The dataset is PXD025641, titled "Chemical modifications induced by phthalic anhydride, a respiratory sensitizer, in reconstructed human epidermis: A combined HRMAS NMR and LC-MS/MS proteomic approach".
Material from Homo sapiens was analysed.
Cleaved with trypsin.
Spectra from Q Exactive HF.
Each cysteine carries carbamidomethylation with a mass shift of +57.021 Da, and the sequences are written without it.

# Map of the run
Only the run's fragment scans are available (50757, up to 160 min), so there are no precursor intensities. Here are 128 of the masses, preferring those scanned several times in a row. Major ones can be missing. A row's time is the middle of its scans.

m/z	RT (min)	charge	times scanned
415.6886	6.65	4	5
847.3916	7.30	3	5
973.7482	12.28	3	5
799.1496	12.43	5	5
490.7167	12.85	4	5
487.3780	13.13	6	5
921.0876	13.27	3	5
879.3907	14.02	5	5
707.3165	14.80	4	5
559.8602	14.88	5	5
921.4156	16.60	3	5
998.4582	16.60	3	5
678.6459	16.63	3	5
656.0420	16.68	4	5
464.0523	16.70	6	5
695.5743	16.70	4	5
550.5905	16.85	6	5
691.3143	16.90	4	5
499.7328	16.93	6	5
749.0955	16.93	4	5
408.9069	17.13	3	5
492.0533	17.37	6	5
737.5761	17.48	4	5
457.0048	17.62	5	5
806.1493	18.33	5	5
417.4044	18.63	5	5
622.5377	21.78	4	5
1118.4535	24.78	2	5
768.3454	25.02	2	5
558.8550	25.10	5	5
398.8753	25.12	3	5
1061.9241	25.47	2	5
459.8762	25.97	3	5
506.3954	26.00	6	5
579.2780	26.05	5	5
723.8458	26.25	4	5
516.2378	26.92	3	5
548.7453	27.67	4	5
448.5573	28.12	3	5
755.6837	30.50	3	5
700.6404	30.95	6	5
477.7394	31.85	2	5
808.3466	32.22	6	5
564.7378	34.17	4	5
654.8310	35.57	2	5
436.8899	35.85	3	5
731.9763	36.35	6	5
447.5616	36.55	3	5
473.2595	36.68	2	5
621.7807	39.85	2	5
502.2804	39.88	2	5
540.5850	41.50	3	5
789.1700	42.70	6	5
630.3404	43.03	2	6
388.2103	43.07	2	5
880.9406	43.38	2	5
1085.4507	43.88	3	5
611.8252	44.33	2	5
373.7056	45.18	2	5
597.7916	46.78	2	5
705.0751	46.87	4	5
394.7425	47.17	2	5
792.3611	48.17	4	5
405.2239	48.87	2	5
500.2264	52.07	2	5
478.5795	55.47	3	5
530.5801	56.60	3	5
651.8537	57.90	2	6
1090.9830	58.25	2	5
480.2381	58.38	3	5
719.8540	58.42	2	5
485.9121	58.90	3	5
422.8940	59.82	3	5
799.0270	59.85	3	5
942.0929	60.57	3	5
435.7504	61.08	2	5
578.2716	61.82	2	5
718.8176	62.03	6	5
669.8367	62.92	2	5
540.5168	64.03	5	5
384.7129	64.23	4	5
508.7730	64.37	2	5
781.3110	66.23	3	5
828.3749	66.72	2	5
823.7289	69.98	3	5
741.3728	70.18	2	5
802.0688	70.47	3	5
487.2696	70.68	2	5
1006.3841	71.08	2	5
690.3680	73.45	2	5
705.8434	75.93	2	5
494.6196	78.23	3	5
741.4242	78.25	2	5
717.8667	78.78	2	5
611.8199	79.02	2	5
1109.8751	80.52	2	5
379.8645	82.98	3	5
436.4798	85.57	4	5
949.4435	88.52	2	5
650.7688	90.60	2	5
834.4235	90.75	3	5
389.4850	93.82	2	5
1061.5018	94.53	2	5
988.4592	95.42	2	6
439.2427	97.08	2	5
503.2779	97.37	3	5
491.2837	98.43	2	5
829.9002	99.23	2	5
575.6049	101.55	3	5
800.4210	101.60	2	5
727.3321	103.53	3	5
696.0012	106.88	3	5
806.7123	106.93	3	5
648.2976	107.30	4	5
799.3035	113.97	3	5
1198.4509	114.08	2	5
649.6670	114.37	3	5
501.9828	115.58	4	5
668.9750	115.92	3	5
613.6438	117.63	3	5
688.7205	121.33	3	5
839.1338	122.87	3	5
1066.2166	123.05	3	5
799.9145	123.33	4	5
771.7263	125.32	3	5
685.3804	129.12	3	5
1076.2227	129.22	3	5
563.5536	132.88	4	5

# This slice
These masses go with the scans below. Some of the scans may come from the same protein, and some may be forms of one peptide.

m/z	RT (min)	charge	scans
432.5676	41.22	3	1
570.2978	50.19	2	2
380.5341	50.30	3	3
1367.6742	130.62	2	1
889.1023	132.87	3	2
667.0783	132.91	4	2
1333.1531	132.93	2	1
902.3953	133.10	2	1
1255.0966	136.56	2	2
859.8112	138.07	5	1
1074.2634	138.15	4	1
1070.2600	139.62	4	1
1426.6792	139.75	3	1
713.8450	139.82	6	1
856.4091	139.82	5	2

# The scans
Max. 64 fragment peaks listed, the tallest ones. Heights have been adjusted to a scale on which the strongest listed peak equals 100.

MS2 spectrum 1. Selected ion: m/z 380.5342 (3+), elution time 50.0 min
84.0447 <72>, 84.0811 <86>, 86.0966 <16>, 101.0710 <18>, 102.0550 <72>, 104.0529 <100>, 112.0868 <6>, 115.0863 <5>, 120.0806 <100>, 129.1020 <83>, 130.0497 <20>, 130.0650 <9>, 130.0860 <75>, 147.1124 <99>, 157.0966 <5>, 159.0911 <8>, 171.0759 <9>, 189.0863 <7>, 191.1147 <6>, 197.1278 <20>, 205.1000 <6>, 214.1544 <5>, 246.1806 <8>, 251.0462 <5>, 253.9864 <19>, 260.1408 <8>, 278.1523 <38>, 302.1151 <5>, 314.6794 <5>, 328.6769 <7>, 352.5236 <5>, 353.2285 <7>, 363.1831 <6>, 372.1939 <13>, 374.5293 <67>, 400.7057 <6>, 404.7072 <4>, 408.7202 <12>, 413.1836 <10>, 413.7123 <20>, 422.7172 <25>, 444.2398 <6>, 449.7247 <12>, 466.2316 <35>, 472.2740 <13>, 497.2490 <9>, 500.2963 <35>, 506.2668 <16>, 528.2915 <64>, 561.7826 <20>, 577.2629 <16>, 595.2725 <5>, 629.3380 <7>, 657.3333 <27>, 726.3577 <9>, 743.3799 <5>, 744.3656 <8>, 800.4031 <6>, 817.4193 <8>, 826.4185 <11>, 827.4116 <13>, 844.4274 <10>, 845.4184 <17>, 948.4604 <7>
Match: QLRFESTMK (prob. 0.99)
Source protein: Caspase-14 (CASP14, P31944)
Fragment assignments: [(104.0529, "immonium M"), (120.0806, "immonium F"), (147.1124, "y_1"), (84.0811, "immonium K-17"), (129.1020, "y_1-18"), (130.0860, "y_1-17"), (102.0550, "immonium E"), (84.0447, "immonium E-18"), (374.5293, "precursor-18^3"), (528.2915, "b_4-17"), (278.1523, "y_2"), (466.2316, "y_4"), (657.3333, "b_5-17"), (422.7172, "b_7-18^2"), (101.0710, "a_1"), (845.4184, "b_7-17"), (86.0966, "immonium L/I"), (577.2629, "y_5-18"), (506.2668, "y_8^2"), (372.1939, "b_6-18^2"), (449.7247, "y_7^2"), (844.4274, "b_7-18"), (171.0759, "int. ST-18"), (260.1408, "y_2-18"), (744.3656, "b_6-17"), (328.6769, "b_5-18^2"), (189.0863, "int. ST"), (112.0868, "immonium R-17"), (191.1147, "b_3-17^2"), (214.1544, "a_2"), (595.2725, "y_5"), (743.3799, "b_6-18")]

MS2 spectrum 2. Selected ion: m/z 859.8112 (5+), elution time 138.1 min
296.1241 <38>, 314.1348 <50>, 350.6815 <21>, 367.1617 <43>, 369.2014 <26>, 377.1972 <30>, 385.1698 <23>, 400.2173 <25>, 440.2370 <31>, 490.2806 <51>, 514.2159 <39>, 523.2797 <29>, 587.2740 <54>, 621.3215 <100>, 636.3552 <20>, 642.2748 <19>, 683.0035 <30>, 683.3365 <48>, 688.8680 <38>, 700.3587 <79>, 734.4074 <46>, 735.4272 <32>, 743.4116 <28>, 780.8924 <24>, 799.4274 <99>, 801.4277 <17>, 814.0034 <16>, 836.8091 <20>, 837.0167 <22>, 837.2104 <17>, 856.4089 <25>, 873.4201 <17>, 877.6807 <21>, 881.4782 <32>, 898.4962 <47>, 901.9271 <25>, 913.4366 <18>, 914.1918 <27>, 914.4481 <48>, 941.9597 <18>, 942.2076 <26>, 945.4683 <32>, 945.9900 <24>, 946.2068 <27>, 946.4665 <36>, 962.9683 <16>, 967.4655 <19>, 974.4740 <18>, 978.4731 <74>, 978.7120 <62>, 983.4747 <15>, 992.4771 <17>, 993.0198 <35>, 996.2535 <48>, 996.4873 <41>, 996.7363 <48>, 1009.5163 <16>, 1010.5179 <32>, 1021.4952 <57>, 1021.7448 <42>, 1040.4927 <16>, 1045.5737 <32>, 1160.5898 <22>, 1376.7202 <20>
Match: DPTAEQFQEELEKFQQAIDSREDPVSCAFVVLM[Oxidation]AHGR selected as M+1 (prob. 0.85)
Source protein: Caspase-14 (CASP14, P31944)
Fragment assignments: [(799.4274, "y_7"), (700.3587, "y_6"), (587.2740, "y_5"), (314.1348, "b_3"), (683.3365, "y_6-17"), (898.4962, "y_8"), (367.1617, "b_4-18"), (514.2159, "b_5"), (296.1241, "b_3-18"), (881.4782, "y_8-17"), (735.4272, "y_7-64"), (1045.5737, "y_9"), (440.2370, "y_4"), (683.0035, "y_18^3"), (523.2797, "y_9^2"), (369.2014, "y_3"), (400.2173, "y_7^2"), (901.9271, "b_15-18^2"), (385.1698, "b_4"), (350.6815, "y_6^2"), (636.3552, "y_6-64"), (642.2748, "b_6")]

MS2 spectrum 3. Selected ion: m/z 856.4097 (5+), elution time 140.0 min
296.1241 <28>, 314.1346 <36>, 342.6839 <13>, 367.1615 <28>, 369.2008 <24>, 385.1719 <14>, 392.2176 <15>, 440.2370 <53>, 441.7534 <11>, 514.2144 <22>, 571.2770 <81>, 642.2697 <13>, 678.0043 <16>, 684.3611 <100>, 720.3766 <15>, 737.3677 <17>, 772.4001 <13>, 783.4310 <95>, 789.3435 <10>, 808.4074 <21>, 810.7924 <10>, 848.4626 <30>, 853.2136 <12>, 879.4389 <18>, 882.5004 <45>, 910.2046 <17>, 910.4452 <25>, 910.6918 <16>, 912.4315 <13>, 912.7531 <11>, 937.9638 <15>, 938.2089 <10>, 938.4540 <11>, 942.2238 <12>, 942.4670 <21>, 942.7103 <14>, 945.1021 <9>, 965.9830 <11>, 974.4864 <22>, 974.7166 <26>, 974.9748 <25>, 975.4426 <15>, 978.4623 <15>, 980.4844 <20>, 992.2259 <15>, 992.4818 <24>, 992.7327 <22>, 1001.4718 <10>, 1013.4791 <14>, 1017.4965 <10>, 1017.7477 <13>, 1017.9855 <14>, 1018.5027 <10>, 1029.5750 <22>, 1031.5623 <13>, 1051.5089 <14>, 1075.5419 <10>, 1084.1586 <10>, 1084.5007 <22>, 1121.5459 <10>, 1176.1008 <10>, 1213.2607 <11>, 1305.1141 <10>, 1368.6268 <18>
Match: DPTAEQFQEELEKFQQAIDSREDPVSCAFVVLMAHGR (prob. 0.90)
Source protein: Caspase-14 (CASP14, P31944)
Fragment assignments: [(684.3611, "y_6"), (783.4310, "y_7"), (571.2770, "y_5"), (440.2370, "y_4"), (882.5004, "y_8"), (314.1346, "b_3"), (367.1615, "b_4-18"), (296.1241, "b_3-18"), (369.2008, "y_3"), (514.2144, "b_5"), (1029.5750, "y_9"), (392.2176, "y_7^2"), (385.1719, "b_4"), (642.2697, "b_6"), (342.6839, "y_6^2"), (772.4001, "y_14^2"), (441.7534, "y_8^2"), (789.3435, "b_7"), (1001.4718, "b_17-18^2"), (1121.5459, "y_20-17^2")]

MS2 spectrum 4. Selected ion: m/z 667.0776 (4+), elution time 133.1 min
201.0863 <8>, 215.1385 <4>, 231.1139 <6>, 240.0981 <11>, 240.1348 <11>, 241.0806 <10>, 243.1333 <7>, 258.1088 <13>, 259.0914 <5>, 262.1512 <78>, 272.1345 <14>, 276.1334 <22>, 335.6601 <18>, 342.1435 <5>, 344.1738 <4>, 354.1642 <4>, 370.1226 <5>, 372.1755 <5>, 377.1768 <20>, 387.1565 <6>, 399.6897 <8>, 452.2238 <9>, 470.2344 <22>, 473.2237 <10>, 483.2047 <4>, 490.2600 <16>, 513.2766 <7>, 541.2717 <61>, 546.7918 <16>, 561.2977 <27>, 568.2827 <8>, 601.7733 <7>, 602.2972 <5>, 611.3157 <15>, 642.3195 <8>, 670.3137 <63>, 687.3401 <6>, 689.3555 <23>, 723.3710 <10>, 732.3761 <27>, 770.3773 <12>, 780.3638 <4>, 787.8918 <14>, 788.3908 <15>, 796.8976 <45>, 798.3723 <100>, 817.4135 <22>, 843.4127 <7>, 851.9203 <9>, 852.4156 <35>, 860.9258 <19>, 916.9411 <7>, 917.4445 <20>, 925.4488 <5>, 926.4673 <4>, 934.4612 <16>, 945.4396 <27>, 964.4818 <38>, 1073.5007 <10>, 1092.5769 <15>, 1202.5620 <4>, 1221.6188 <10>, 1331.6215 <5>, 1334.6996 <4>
Match: RDPTAEQFQEELEKFQQAIDSR (prob. 0.99)
Source protein: Caspase-14 (CASP14, P31944)
Fragment assignments: [(798.3723, "b_7"), (262.1512, "y_2"), (670.3137, "b_6"), (541.2717, "b_5"), (796.8976, "y_13^2"), (964.4818, "y_8"), (852.4156, "y_14-17^2"), (732.3761, "y_12^2"), (561.2977, "y_5"), (945.4396, "b_8"), (689.3555, "y_6"), (817.4135, "y_7"), (470.2344, "b_4"), (276.1334, "int. QF"), (917.4445, "a_8"), (377.1768, "y_3"), (860.9258, "y_14^2"), (335.6601, "b_6^2"), (934.4612, "y_15^2"), (490.2600, "y_4"), (546.7918, "y_9^2"), (611.3157, "y_10^2"), (1092.5769, "y_9"), (788.3908, "y_13-17^2"), (787.8918, "y_13-18^2"), (272.1345, "b_2"), (258.1088, "int. EQ"), (770.3773, "a_7"), (240.0981, "int. EQ-18"), (473.2237, "b_8^2"), (723.3710, "y_12-18^2"), (1073.5007, "b_9"), (1221.6188, "y_10"), (241.0806, "int. EE-18"), (851.9203, "y_14-18^2"), (452.2238, "b_4-18"), (399.6897, "b_7^2"), (201.0863, "int. AE"), (642.3195, "a_6"), (513.2766, "a_5"), (601.7733, "b_10^2"), (243.1333, "int. EL"), (259.0914, "int. EE"), (372.1755, "int. EEL"), (925.4488, "y_15-18^2"), (215.1385, "int. EL-28"), (354.1642, "int. EEL-18"), (780.3638, "b_7-18"), (1334.6996, "y_11")]

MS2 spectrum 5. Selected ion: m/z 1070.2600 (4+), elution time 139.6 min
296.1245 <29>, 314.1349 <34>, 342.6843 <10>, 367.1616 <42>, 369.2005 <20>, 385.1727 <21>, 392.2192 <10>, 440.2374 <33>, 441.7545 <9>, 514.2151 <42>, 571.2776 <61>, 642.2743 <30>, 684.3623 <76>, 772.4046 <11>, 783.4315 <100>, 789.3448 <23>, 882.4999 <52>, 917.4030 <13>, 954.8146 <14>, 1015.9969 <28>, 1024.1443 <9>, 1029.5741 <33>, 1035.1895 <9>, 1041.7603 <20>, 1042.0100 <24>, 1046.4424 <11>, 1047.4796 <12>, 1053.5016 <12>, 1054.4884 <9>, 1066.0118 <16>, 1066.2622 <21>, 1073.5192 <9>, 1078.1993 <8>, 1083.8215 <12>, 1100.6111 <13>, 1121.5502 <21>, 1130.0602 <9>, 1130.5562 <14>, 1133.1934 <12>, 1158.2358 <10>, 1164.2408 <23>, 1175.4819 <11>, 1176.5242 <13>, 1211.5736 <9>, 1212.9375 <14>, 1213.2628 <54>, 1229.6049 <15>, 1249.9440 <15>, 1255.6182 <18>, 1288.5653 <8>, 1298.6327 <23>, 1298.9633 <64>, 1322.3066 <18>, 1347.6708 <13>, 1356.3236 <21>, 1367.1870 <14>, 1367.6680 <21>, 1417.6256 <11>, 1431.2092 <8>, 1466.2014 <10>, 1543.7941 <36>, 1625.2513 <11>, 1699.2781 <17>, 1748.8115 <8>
Same neutral mass as scan 3, at another charge and at about the same time. Recurring here: scan 3's y_6, y_6^2, y_7, y_7^2, y_8, y_8^2, y_9 and y_14^2.
Match: DPTAEQFQEELEKFQQAIDSREDPVSCAFVVLMAHGR (prob. 0.99)
Source protein: Caspase-14 (CASP14, P31944)
Fragment assignments: [(783.4315, "y_7"), (684.3623, "y_6"), (1298.9633, "y_33^3+i"), (571.2776, "y_5"), (1213.2628, "y_31^3+i"), (882.4999, "y_8"), (367.1616, "b_4-18"), (514.2151, "b_5"), (1543.7941, "y_14"), (314.1349, "b_3"), (1029.5741, "y_9"), (440.2374, "y_4"), (642.2743, "b_6"), (296.1245, "b_3-18"), (1015.9969, "y_18^2"), (1298.6327, "y_33^3"), (789.3448, "b_7"), (1066.2622, "precursor-17^4+i"), (1121.5502, "y_20-17^2"), (385.1727, "b_4"), (369.2005, "y_3"), (1322.3066, "y_34^3"), (1255.6182, "y_32^3"), (1066.0118, "precursor-17^4"), (1229.6049, "y_22^2"), (1130.5562, "y_20^2+i"), (1367.1870, "y_24^2"), (1212.9375, "y_31^3"), (1347.6708, "y_12"), (1100.6111, "y_10"), (917.4030, "b_8"), (1083.8215, "b_28^3"), (1046.4424, "b_9"), (1417.6256, "b_12"), (1625.2513, "b_28^2"), (1175.4819, "b_10"), (772.4046, "y_14^2"), (1466.2014, "b_25^2"), (392.2192, "y_7^2"), (342.6843, "y_6^2"), (1035.1895, "y_27^3"), (441.7545, "y_8^2"), (1073.5192, "y_19^2"), (1130.0602, "y_20^2"), (1288.5653, "b_11"), (1078.1993, "y_28^3"), (1431.2092, "y_25^2")]

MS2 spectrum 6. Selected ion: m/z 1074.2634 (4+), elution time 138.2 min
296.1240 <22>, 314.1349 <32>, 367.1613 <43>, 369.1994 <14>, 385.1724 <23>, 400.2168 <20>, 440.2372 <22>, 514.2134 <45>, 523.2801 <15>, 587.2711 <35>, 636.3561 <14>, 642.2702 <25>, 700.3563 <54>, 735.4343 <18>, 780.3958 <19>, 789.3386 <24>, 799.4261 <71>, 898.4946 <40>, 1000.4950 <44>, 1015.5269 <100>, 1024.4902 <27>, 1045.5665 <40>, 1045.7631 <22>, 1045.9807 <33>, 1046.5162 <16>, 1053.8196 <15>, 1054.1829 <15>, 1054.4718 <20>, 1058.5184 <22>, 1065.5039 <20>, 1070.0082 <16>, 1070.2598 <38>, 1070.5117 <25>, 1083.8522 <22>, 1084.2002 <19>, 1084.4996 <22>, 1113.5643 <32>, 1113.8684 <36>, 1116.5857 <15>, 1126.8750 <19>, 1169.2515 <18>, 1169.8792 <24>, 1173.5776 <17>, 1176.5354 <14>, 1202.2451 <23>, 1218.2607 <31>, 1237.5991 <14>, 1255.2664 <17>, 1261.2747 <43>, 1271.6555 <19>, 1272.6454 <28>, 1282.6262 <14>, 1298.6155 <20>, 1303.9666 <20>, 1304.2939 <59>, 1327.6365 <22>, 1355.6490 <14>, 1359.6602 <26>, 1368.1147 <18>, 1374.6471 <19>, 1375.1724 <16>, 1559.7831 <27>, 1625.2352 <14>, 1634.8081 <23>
Compared with scan 3, the neutral mass is about 16.01 Da heavier. Shared peaks include scan 3's b_3, b_4, b_5, b_6, b_7, y_3 and y_4. Moved by the same mass, divided by the ion's charge: that scan's y_7 to 799.4261, y_7^2 to 400.2168, y_8 to 898.4946, y_9 to 1045.5665, y_14^2 to 780.3958.
Match: DPTAEQFQEELEKFQQAIDSREDPVSCAFVVLM[Oxidation]AHGR (prob. 0.90)
Source protein: Caspase-14 (CASP14, P31944)
Fragment assignments: [(799.4261, "y_7"), (1304.2939, "y_33^3+i"), (700.3563, "y_6"), (514.2134, "b_5"), (367.1613, "b_4-18"), (898.4946, "y_8"), (1045.5665, "y_9"), (1070.2598, "precursor-17^4+i"), (587.2711, "y_5"), (314.1349, "b_3"), (1218.2607, "y_31^3"), (1559.7831, "y_14"), (642.2702, "b_6"), (1070.5117, "precursor-17^4+2i"), (789.3386, "b_7"), (385.1724, "b_4"), (440.2372, "y_4"), (296.1240, "b_3-18"), (1327.6365, "y_34^3"), (400.2168, "y_7^2"), (1303.9666, "y_33^3"), (780.3958, "y_14^2"), (1368.1147, "b_23^2"), (1173.5776, "y_21^2"), (1070.0082, "precursor-17^4"), (1375.1724, "y_24^2"), (523.2801, "y_9^2"), (1116.5857, "y_10"), (636.3561, "y_6-64"), (1625.2352, "b_28^2"), (1237.5991, "y_22^2"), (369.1994, "y_3")]

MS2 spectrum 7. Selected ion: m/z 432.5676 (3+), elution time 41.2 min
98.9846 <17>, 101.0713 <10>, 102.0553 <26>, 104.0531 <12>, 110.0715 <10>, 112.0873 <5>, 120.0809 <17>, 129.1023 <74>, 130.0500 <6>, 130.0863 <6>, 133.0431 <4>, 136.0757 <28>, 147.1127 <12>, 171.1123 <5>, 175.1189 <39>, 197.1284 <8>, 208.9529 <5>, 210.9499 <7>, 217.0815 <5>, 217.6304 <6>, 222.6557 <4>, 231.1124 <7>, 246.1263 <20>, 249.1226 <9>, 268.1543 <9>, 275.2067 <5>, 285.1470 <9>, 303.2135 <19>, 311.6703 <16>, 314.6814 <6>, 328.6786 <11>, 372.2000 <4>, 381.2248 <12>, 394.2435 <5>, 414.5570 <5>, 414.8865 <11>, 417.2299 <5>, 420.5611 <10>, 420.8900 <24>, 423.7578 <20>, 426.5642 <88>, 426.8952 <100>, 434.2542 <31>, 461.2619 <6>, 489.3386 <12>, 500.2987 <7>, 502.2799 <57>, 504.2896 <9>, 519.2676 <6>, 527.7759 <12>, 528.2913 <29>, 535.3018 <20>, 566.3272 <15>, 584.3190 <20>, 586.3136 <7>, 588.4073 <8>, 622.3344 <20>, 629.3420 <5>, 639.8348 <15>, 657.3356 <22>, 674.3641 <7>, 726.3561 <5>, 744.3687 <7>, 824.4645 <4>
Compared with scan 1, this peptide measures about 156.10 Da heavier. Moved by the same mass, divided by the ion's charge: that scan's y_1 to 303.2135 (y_2 here), y_2 to 434.2542 (y_3 here), y_4 to 622.3344 (y_5 here), y_7^2 to 527.7759 (y_8^2 here), y_8^2 to 584.3190 (y_9^2 here).
Match: QLRFESTMKR (prob. 0.99)
Source protein: Caspase-14 (CASP14, P31944)
Fragment assignments: [(426.8952, "precursor-17^3"), (426.5642, "precursor-18^3"), (175.1189, "y_1"), (434.2542, "y_3"), (528.2913, "b_4-17"), (102.0553, "immonium E"), (657.3356, "b_5-17"), (622.3344, "y_5"), (584.3190, "y_9^2"), (535.3018, "y_4"), (303.2135, "y_2"), (120.0809, "immonium F"), (311.6703, "y_5^2"), (527.7759, "y_8^2"), (104.0531, "immonium M"), (381.2248, "b_3-17"), (328.6786, "b_5-18^2"), (101.0713, "a_1"), (268.1543, "y_4^2"), (674.3641, "b_5"), (744.3687, "b_6-17"), (519.2676, "y_8-17^2"), (217.6304, "y_3^2"), (112.0873, "immonium R-17"), (217.0815, "int. ES"), (417.2299, "y_3-17")]

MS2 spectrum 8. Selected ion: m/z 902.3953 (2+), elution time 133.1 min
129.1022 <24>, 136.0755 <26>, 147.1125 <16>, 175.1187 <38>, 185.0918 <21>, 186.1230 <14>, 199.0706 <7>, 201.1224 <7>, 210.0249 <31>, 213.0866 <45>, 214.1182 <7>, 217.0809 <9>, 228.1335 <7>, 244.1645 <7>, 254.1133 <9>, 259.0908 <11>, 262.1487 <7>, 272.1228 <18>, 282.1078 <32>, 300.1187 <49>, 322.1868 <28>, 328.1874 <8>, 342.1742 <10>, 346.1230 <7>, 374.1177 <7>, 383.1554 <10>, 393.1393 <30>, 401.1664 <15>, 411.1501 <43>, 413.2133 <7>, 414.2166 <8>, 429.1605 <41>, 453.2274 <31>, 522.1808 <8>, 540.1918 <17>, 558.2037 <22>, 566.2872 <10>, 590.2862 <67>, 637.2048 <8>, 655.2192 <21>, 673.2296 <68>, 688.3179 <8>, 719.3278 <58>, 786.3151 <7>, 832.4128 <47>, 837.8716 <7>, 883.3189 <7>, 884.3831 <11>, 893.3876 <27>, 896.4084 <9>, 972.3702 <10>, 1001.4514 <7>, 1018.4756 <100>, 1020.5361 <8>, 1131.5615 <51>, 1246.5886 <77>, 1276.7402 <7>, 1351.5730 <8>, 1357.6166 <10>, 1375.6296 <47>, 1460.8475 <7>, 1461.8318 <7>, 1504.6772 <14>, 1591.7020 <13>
Match: [Delta:H(2)C(2)]-EGSEEDLDALEHMFR (prob. 0.90)
Source protein: Caspase-14 (CASP14, P31944)
Fragment assignments: [(1018.4756, "y_8"), (1246.5886, "y_10"), (673.2296, "b_6"), (590.2862, "y_4"), (719.3278, "y_5"), (1131.5615, "y_9"), (300.1187, "b_3"), (832.4128, "y_6"), (1375.6296, "y_11"), (213.0866, "b_2"), (411.1501, "b_4-18"), (429.1605, "b_4"), (175.1187, "y_1"), (282.1078, "b_3-18"), (453.2274, "y_3"), (322.1868, "y_2"), (893.3876, "precursor-18^2"), (558.2037, "b_5"), (655.2192, "b_6-18"), (185.0918, "a_2"), (272.1228, "a_3"), (540.1918, "b_5-18"), (401.1664, "a_4"), (1504.6772, "y_12"), (1591.7020, "y_13"), (259.0908, "int. EE"), (1357.6166, "y_11-18"), (972.3702, "b_9"), (566.2872, "y_9^2"), (217.0809, "int. SE"), (688.3179, "y_11^2"), (1351.5730, "b_12"), (786.3151, "b_7"), (1001.4514, "y_8-17"), (374.1177, "int. EED"), (346.1230, "int. SEE"), (199.0706, "int. SE-18")]

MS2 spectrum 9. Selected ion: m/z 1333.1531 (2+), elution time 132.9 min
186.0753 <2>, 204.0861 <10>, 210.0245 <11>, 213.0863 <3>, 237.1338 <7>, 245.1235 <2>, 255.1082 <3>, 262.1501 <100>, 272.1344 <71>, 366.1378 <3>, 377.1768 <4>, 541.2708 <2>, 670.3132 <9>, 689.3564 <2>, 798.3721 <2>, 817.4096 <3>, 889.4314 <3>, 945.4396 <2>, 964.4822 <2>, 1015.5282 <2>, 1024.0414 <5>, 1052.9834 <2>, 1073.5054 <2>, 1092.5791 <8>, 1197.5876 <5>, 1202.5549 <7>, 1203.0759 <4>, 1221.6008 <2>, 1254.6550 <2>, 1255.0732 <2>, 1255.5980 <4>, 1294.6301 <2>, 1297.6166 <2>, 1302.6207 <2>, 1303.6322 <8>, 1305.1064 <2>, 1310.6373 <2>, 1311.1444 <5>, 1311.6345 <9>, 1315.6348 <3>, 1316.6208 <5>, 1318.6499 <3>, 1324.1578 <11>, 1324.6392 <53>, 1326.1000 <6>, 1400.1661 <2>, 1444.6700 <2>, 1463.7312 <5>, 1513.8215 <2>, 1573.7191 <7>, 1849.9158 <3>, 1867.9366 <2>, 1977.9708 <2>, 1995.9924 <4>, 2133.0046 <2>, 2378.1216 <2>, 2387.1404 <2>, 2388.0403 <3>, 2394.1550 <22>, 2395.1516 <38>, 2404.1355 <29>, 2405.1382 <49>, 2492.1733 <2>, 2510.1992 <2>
Same neutral mass as scan 4, at another charge and at about the same time. Shared peaks include scan 4's b_8, b_9, y_2, y_3, y_6, y_7, y_8 and y_9.
Match: RDPTAEQFQEELEKFQQAIDSR (prob. 0.98)
Source protein: Caspase-14 (CASP14, P31944)
Fragment assignments: [(262.1501, "y_2"), (272.1344, "b_2"), (1324.6392, "precursor-17^2"), (2405.1382, "b_20+i"), (2395.1516, "y_20+i"), (2404.1355, "b_20"), (2394.1550, "y_20"), (670.3132, "b_6"), (1092.5791, "y_9"), (1573.7191, "b_13"), (1202.5549, "b_10"), (1463.7312, "y_12"), (1197.5876, "y_20^2"), (377.1768, "y_3"), (1995.9924, "y_16"), (1849.9158, "y_15-18"), (255.1082, "b_2-17"), (213.0863, "int. DP"), (817.4096, "y_7"), (964.4822, "y_8"), (1073.5054, "b_9"), (2387.1404, "b_20-17"), (2492.1733, "y_21-17"), (1977.9708, "y_16-18"), (798.3721, "b_7"), (1444.6700, "b_12"), (689.3564, "y_6"), (245.1235, "y_2-17"), (1052.9834, "b_17^2"), (945.4396, "b_8"), (1867.9366, "y_15"), (541.2708, "b_5")]

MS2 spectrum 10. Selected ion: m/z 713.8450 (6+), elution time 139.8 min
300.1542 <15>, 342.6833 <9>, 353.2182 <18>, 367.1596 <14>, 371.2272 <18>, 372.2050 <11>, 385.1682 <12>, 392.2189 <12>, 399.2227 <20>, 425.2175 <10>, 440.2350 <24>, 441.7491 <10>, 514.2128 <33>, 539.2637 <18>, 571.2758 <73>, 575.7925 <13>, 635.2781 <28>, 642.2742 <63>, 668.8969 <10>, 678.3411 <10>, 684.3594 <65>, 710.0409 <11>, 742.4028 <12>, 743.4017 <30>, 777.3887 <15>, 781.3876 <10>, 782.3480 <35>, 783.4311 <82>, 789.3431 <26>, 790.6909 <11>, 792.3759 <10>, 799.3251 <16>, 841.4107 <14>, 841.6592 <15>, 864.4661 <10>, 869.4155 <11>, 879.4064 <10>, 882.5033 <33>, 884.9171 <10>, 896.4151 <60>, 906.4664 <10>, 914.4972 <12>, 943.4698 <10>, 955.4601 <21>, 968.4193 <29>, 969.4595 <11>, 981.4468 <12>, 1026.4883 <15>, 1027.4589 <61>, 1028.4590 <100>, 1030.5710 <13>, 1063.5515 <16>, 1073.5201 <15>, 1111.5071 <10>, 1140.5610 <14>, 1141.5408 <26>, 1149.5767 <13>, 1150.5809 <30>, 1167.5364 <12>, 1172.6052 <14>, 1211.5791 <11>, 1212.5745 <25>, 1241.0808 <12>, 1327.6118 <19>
The same neutral mass as scan 3, in a different charge state and at about the same time. The peaks in common include that scan's y_4, y_5, y_6, y_6^2, y_7, y_7^2, y_8 and y_8^2.
Match: DPTAEQFQEELEKFQQAIDSREDPVSCAFVVLMAHGR (prob. 0.90)
Source protein: Caspase-14 (CASP14, P31944)
Fragment assignments: [(783.4311, "y_7"), (571.2758, "y_5"), (684.3594, "y_6"), (642.2742, "b_6"), (882.5033, "y_8"), (514.2128, "b_5"), (789.3431, "b_7"), (440.2350, "y_4"), (353.2182, "int. LEK-18"), (371.2272, "int. LEK"), (300.1542, "int. AID"), (1073.5201, "y_19^2"), (777.3887, "y_21^3"), (367.1596, "b_4-18"), (385.1682, "b_4"), (392.2189, "y_7^2"), (441.7491, "y_8^2"), (342.6833, "y_6^2")]

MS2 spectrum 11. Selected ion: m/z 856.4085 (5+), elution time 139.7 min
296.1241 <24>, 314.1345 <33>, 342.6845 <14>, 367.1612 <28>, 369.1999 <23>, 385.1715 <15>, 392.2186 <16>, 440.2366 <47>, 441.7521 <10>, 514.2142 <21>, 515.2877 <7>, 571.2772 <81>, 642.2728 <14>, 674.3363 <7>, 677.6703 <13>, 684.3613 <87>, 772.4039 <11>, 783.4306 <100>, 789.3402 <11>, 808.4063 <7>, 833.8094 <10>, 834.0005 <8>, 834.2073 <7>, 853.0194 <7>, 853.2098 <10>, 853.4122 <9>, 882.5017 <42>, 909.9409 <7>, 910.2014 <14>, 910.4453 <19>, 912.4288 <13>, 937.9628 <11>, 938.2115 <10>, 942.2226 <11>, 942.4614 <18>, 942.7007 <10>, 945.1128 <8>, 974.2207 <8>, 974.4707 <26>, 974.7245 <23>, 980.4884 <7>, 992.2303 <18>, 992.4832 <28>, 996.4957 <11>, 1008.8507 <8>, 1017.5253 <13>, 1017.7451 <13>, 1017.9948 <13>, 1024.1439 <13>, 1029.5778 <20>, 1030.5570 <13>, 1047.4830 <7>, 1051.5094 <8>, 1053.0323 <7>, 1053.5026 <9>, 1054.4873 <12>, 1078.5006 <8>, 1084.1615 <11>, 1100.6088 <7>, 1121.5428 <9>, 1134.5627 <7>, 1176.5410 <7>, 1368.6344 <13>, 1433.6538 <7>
The same neutral mass as scan 5, in a different charge state and at about the same time. The peaks in common include scan 5's y_6, y_6^2, y_7, y_7^2, y_8, y_8^2, y_10 and y_14^2.
Match: DPTAEQFQEELEKFQQAIDSREDPVSCAFVVLMAHGR (prob. 0.90)
Source protein: Caspase-14 (CASP14, P31944)
Fragment assignments: [(783.4306, "y_7"), (684.3613, "y_6"), (571.2772, "y_5"), (440.2366, "y_4"), (882.5017, "y_8"), (314.1345, "b_3"), (367.1612, "b_4-18"), (296.1241, "b_3-18"), (369.1999, "y_3"), (514.2142, "b_5"), (392.2186, "y_7^2"), (385.1715, "b_4"), (342.6845, "y_6^2"), (642.2728, "b_6"), (1368.6344, "b_36^3"), (677.6703, "y_18^3"), (789.3402, "b_7"), (772.4039, "y_14^2"), (441.7521, "y_8^2"), (1121.5428, "y_20-17^2"), (1100.6088, "y_10"), (674.3363, "y_12^2"), (515.2877, "y_9^2")]

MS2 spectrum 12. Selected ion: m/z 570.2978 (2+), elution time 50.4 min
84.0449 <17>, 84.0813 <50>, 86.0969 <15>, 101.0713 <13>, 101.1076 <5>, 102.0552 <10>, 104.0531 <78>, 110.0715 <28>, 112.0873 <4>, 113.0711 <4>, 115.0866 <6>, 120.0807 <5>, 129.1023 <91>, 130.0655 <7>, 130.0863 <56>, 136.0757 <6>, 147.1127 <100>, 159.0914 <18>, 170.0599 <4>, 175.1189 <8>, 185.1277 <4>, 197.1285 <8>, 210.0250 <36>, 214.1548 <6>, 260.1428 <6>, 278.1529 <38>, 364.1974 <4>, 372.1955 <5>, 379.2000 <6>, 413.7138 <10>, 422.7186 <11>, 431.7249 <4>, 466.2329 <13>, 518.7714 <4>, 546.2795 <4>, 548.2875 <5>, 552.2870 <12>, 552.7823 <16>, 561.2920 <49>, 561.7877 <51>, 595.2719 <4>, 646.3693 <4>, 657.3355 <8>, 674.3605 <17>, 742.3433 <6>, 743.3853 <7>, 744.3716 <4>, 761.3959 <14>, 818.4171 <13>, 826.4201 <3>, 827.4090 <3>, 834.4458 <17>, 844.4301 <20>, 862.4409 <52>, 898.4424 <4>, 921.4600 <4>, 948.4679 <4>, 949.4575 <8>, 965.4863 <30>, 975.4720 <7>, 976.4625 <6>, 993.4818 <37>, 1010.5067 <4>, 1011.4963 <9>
The same neutral mass as scan 1, in a different charge state and at about the same time. The peaks in common include that scan's y_1, y_2, y_4 and y_5.
Match: QLRFESTMK (prob. 0.99)
Source protein: Caspase-14 (CASP14, P31944)
Fragment assignments: [(147.1127, "y_1"), (129.1023, "y_1-18"), (104.0531, "immonium M"), (130.0863, "y_1-17"), (862.4409, "b_7"), (561.7877, "precursor-17^2"), (84.0813, "immonium K-17"), (561.2920, "precursor-18^2"), (278.1529, "y_2"), (993.4818, "b_8"), (965.4863, "a_8"), (844.4301, "b_7-18"), (834.4458, "a_7"), (674.3605, "b_5"), (84.0449, "immonium E-18"), (86.0969, "immonium L/I"), (761.3959, "b_6"), (101.0713, "a_1"), (466.2329, "y_4"), (422.7186, "b_7-18^2"), (102.0552, "immonium E"), (657.3355, "b_5-17"), (975.4720, "b_8-18"), (743.3853, "b_6-18"), (742.3433, "y_6"), (214.1548, "a_2"), (379.2000, "y_3"), (260.1428, "y_2-18"), (976.4625, "b_8-17"), (101.1076, "immonium K"), (372.1955, "b_6-18^2"), (120.0807, "immonium F"), (898.4424, "y_7"), (744.3716, "b_6-17"), (112.0873, "immonium R-17"), (646.3693, "a_5"), (595.2719, "y_5"), (431.7249, "b_7^2")]

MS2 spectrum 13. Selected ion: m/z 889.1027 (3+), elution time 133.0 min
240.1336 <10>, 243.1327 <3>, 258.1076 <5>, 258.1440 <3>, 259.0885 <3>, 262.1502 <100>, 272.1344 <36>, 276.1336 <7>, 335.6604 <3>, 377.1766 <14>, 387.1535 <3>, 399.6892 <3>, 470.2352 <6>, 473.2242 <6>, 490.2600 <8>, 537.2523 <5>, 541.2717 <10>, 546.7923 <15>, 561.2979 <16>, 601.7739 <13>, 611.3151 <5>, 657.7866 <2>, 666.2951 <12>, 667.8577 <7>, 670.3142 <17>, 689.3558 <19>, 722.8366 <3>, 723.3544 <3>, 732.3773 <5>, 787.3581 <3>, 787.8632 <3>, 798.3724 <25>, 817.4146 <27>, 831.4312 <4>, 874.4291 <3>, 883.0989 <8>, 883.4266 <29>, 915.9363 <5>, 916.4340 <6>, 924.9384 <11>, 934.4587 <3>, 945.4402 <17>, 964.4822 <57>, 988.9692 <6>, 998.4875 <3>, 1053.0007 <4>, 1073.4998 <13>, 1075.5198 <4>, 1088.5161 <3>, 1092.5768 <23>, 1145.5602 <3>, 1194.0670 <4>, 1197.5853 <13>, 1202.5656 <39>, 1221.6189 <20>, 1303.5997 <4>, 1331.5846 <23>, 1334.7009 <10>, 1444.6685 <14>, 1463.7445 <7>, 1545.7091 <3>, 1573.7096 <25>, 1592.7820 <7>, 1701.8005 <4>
The same neutral mass as scan 4, at another charge and at about the same time. Recurring here: scan 4's y_8, y_9, y_9^2, y_10, y_10^2, y_11, y_12^2 and y_15^2.
Match: RDPTAEQFQEELEKFQQAIDSR (prob. 0.99)
Source protein: Caspase-14 (CASP14, P31944)
Fragment assignments: [(262.1502, "y_2"), (964.4822, "y_8"), (272.1344, "b_2"), (883.4266, "precursor-17^3"), (817.4146, "y_7"), (798.3724, "b_7"), (1573.7096, "b_13"), (1092.5768, "y_9"), (1331.5846, "b_11"), (1221.6189, "y_10"), (689.3558, "y_6"), (945.4402, "b_8"), (670.3142, "b_6"), (561.2979, "y_5"), (546.7923, "y_9^2"), (1444.6685, "b_12"), (377.1766, "y_3"), (601.7739, "b_10^2"), (1073.4998, "b_9"), (1197.5853, "y_20^2"), (666.2951, "b_11^2"), (924.9384, "b_15^2"), (240.1336, "int. EK-18"), (541.2717, "b_5"), (1334.7009, "y_11"), (883.0989, "precursor-18^3"), (490.2600, "y_4"), (1592.7820, "y_13"), (276.1336, "int. QF"), (667.8577, "y_11^2"), (1463.7445, "y_12"), (473.2242, "b_8^2"), (988.9692, "b_16^2"), (916.4340, "b_15-17^2"), (470.2352, "b_4"), (537.2523, "b_9^2"), (611.3151, "y_10^2"), (732.3773, "y_12^2"), (915.9363, "b_15-18^2"), (258.1076, "int. EQ"), (1701.8005, "b_14"), (1194.0670, "b_20-17^2"), (1053.0007, "b_17^2"), (787.8632, "b_13^2+i"), (722.8366, "b_12^2"), (258.1440, "int. EK"), (243.1327, "int. EL"), (399.6892, "b_7^2"), (1545.7091, "a_13"), (934.4587, "y_15^2"), (998.4875, "y_16^2"), (787.3581, "b_13^2"), (1088.5161, "b_18^2"), (335.6604, "b_6^2"), (657.7866, "b_11-17^2")]

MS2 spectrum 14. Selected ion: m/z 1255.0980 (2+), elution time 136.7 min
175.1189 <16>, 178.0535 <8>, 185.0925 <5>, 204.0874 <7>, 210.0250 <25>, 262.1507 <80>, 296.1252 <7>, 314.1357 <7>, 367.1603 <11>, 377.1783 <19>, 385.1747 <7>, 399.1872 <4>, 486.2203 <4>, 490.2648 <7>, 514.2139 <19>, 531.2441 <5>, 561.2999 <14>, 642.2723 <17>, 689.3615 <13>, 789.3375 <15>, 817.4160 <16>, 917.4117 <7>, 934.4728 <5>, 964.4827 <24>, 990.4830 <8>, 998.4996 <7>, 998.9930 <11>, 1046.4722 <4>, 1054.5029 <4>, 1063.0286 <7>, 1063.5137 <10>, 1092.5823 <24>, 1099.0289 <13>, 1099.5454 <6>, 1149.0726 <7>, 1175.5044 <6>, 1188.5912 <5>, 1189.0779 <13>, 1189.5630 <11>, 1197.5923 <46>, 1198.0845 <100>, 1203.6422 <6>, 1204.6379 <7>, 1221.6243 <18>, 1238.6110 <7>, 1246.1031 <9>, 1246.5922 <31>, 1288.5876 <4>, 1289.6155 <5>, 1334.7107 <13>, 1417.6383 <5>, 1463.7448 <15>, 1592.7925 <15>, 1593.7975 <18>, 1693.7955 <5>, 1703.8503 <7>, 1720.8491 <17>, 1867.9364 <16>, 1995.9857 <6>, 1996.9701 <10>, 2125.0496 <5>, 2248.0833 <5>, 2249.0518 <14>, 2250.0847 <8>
Against scan 4, this peptide measures about 156.10 Da lighter. The peaks in common include that scan's y_5, y_6, y_7, y_8, y_9, y_10, y_11 and y_15^2. Moved by the same mass: that scan's b_4 to 314.1357 (b_3 here), b_5 to 385.1747 (b_4 here), b_6 to 514.2139 (b_5 here), b_7 to 642.2723 (b_6 here), b_8 to 789.3375 (b_7 here).
Match: DPTAEQFQEELEKFQQAIDSR (prob. 0.99)
Source protein: Caspase-14 (CASP14, P31944)
Fragment assignments: [(1198.0845, "y_20^2+i"), (262.1507, "y_2"), (1197.5923, "y_20^2"), (1246.5922, "precursor-17^2"), (964.4827, "y_8"), (1092.5823, "y_9"), (377.1783, "y_3"), (514.2139, "b_5"), (1221.6243, "y_10"), (1593.7975, "y_13+i"), (642.2723, "b_6"), (1720.8491, "y_14"), (175.1189, "y_1"), (817.4160, "y_7"), (1867.9364, "y_15"), (1592.7925, "y_13"), (789.3375, "b_7"), (1463.7448, "y_12"), (561.2999, "y_5"), (1189.0779, "y_20-17^2"), (689.3615, "y_6"), (1334.7107, "y_11"), (998.9930, "y_16^2+i"), (367.1603, "b_4-18"), (1246.1031, "precursor-18^2"), (296.1252, "b_3-18"), (490.2648, "y_4"), (385.1747, "b_4"), (1063.0286, "y_17^2"), (1149.0726, "y_19^2"), (917.4117, "b_8"), (1703.8503, "y_14-17"), (998.4996, "y_16^2"), (314.1357, "b_3"), (1995.9857, "y_16"), (1175.5044, "b_10"), (1188.5912, "y_20-18^2"), (2248.0833, "b_19"), (934.4728, "y_15^2"), (1417.6383, "b_12"), (2125.0496, "y_17"), (185.0925, "a_2"), (1054.5029, "y_17-17^2"), (486.2203, "a_5"), (399.1872, "int. PTAE"), (1288.5876, "b_11")]

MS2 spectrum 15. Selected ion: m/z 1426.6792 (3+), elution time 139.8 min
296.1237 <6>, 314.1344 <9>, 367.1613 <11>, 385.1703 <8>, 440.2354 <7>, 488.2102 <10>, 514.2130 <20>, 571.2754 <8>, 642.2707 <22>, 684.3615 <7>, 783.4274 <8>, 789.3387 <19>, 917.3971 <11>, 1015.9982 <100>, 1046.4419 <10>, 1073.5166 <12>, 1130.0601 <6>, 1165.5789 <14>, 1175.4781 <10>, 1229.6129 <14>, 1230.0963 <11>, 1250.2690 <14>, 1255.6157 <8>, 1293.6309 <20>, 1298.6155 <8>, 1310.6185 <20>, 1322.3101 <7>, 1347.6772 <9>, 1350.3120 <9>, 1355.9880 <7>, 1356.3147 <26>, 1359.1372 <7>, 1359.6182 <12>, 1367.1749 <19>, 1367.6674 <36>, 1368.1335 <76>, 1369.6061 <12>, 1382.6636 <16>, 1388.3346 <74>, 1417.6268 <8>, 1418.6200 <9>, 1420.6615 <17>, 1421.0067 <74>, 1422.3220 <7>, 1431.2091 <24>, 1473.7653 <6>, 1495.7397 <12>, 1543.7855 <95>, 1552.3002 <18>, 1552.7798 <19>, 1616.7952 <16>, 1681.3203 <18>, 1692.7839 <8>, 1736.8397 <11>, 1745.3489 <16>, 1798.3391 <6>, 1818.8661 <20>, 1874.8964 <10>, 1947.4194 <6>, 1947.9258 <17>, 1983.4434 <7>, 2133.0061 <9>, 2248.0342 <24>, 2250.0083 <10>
Same neutral mass as scan 3, in a different charge state and at about the same time. Shared peaks include that scan's b_4, b_5, b_6, b_7, y_4, y_5, y_6 and y_7.
Match: DPTAEQFQEELEKFQQAIDSREDPVSCAFVVLMAHGR (prob. 0.99)
Source protein: Caspase-14 (CASP14, P31944)
Fragment assignments: [(1015.9982, "y_18^2"), (1543.7855, "y_14"), (1368.1335, "b_23^2"), (1388.3346, "y_36^3"), (1421.0067, "precursor-17^3"), (1367.6674, "y_24^2+i"), (1356.3147, "y_35^3+i"), (2248.0342, "b_19"), (1431.2091, "y_25^2"), (642.2707, "b_6"), (1293.6309, "y_23^2"), (1818.8661, "y_31^2"), (514.2130, "b_5"), (1310.6185, "b_22^2"), (1367.1749, "y_24^2"), (789.3387, "b_7"), (1681.3203, "y_29^2"), (1552.3002, "y_27^2"), (1947.9258, "y_33^2+i"), (1420.6615, "precursor-18^3"), (1745.3489, "y_30^2"), (1616.7952, "y_28^2"), (1229.6129, "y_22^2"), (1165.5789, "y_21^2"), (1073.5166, "y_19^2"), (1495.7397, "y_26^2"), (1359.6182, "b_23-17^2"), (367.1613, "b_4-18"), (1736.8397, "y_30-17^2"), (917.3971, "b_8"), (1046.4419, "b_9"), (488.2102, "int. DSRE"), (1175.4781, "b_10"), (314.1344, "b_3"), (1418.6200, "b_12+i"), (1347.6772, "y_12"), (2133.0061, "b_18"), (1417.6268, "b_12"), (1692.7839, "b_14"), (385.1703, "b_4"), (571.2754, "y_5"), (783.4274, "y_7"), (1359.1372, "b_23-18^2"), (1355.9880, "y_35^3"), (1322.3101, "y_34^3"), (684.3615, "y_6"), (440.2354, "y_4"), (1947.4194, "y_33^2"), (1130.0601, "y_20^2"), (296.1237, "b_3-18")]

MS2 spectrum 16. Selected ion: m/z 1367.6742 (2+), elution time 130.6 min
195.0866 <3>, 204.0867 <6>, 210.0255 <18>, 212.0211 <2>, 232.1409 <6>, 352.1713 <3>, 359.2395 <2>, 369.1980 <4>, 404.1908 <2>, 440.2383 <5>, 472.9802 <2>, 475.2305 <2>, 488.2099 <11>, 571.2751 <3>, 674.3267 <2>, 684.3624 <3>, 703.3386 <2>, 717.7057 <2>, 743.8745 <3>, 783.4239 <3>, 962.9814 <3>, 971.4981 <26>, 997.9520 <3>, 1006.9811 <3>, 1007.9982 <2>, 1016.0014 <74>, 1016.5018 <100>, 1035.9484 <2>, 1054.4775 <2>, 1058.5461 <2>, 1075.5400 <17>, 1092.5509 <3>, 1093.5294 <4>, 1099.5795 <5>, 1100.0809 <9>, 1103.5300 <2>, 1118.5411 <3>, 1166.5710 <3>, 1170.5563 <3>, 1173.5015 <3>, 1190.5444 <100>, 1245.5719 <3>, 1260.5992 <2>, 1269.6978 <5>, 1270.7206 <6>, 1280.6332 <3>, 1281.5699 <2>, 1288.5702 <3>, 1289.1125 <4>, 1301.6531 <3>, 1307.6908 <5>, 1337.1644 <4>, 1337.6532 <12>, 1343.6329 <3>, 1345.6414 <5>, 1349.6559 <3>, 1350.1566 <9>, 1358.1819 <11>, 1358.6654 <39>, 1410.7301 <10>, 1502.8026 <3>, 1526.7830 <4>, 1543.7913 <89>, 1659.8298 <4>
Match: FQQAIDSREDPVSCAFVVLMAHGR selected as M+1 (prob. 0.90)
Source protein: Caspase-14 (CASP14, P31944)
Fragment assignments: [(1016.5018, "b_18-18^2"), (1190.5444, "b_10"), (1543.7913, "y_14"), (1016.0014, "y_18^2"), (1358.6654, "precursor-17^2"), (488.2099, "int. DSRE"), (1358.1819, "precursor-18^2"), (232.1409, "y_2"), (440.2383, "y_4"), (369.1980, "y_3"), (1526.7830, "y_14-17"), (195.0866, "int. HG"), (571.2751, "y_5"), (684.3624, "y_6"), (783.4239, "y_7"), (1006.9811, "y_18-18^2"), (352.1713, "y_3-17"), (1173.5015, "b_10-17"), (674.3267, "y_12^2"), (475.2305, "b_4"), (404.1908, "b_3"), (703.3386, "b_6")]

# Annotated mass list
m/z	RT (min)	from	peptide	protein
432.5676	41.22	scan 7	QLRFESTMKR	CASP14
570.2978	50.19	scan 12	QLRFESTMK	CASP14
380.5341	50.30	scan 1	QLRFESTMK	CASP14
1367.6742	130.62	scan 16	FQQAIDSREDPVSCAFVVLMAHGR selected as M+1	CASP14
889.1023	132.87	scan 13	RDPTAEQFQEELEKFQQAIDSR	CASP14
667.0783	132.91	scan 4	RDPTAEQFQEELEKFQQAIDSR	CASP14
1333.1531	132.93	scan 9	RDPTAEQFQEELEKFQQAIDSR	CASP14
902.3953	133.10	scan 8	[Delta:H(2)C(2)]-EGSEEDLDALEHMFR	CASP14
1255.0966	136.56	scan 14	DPTAEQFQEELEKFQQAIDSR	CASP14
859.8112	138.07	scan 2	DPTAEQFQEELEKFQQAIDSREDPVSCAFVVLM[Oxidation]AHGR selected as M+1	CASP14
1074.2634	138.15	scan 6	DPTAEQFQEELEKFQQAIDSREDPVSCAFVVLM[Oxidation]AHGR	CASP14
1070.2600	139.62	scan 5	DPTAEQFQEELEKFQQAIDSREDPVSCAFVVLMAHGR	CASP14
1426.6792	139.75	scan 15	DPTAEQFQEELEKFQQAIDSREDPVSCAFVVLMAHGR	CASP14
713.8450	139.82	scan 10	DPTAEQFQEELEKFQQAIDSREDPVSCAFVVLMAHGR	CASP14
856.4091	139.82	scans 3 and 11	DPTAEQFQEELEKFQQAIDSREDPVSCAFVVLMAHGR	CASP14

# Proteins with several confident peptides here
- Scans 1, 2, 3, 4, 5, 6, 7, 8, 9, 10, 11, 12, 13, 14, 15 and 16: 7 peptides of Caspase-14 (CASP14, P31944). These scans cover residues 30-91 of its 242 residues.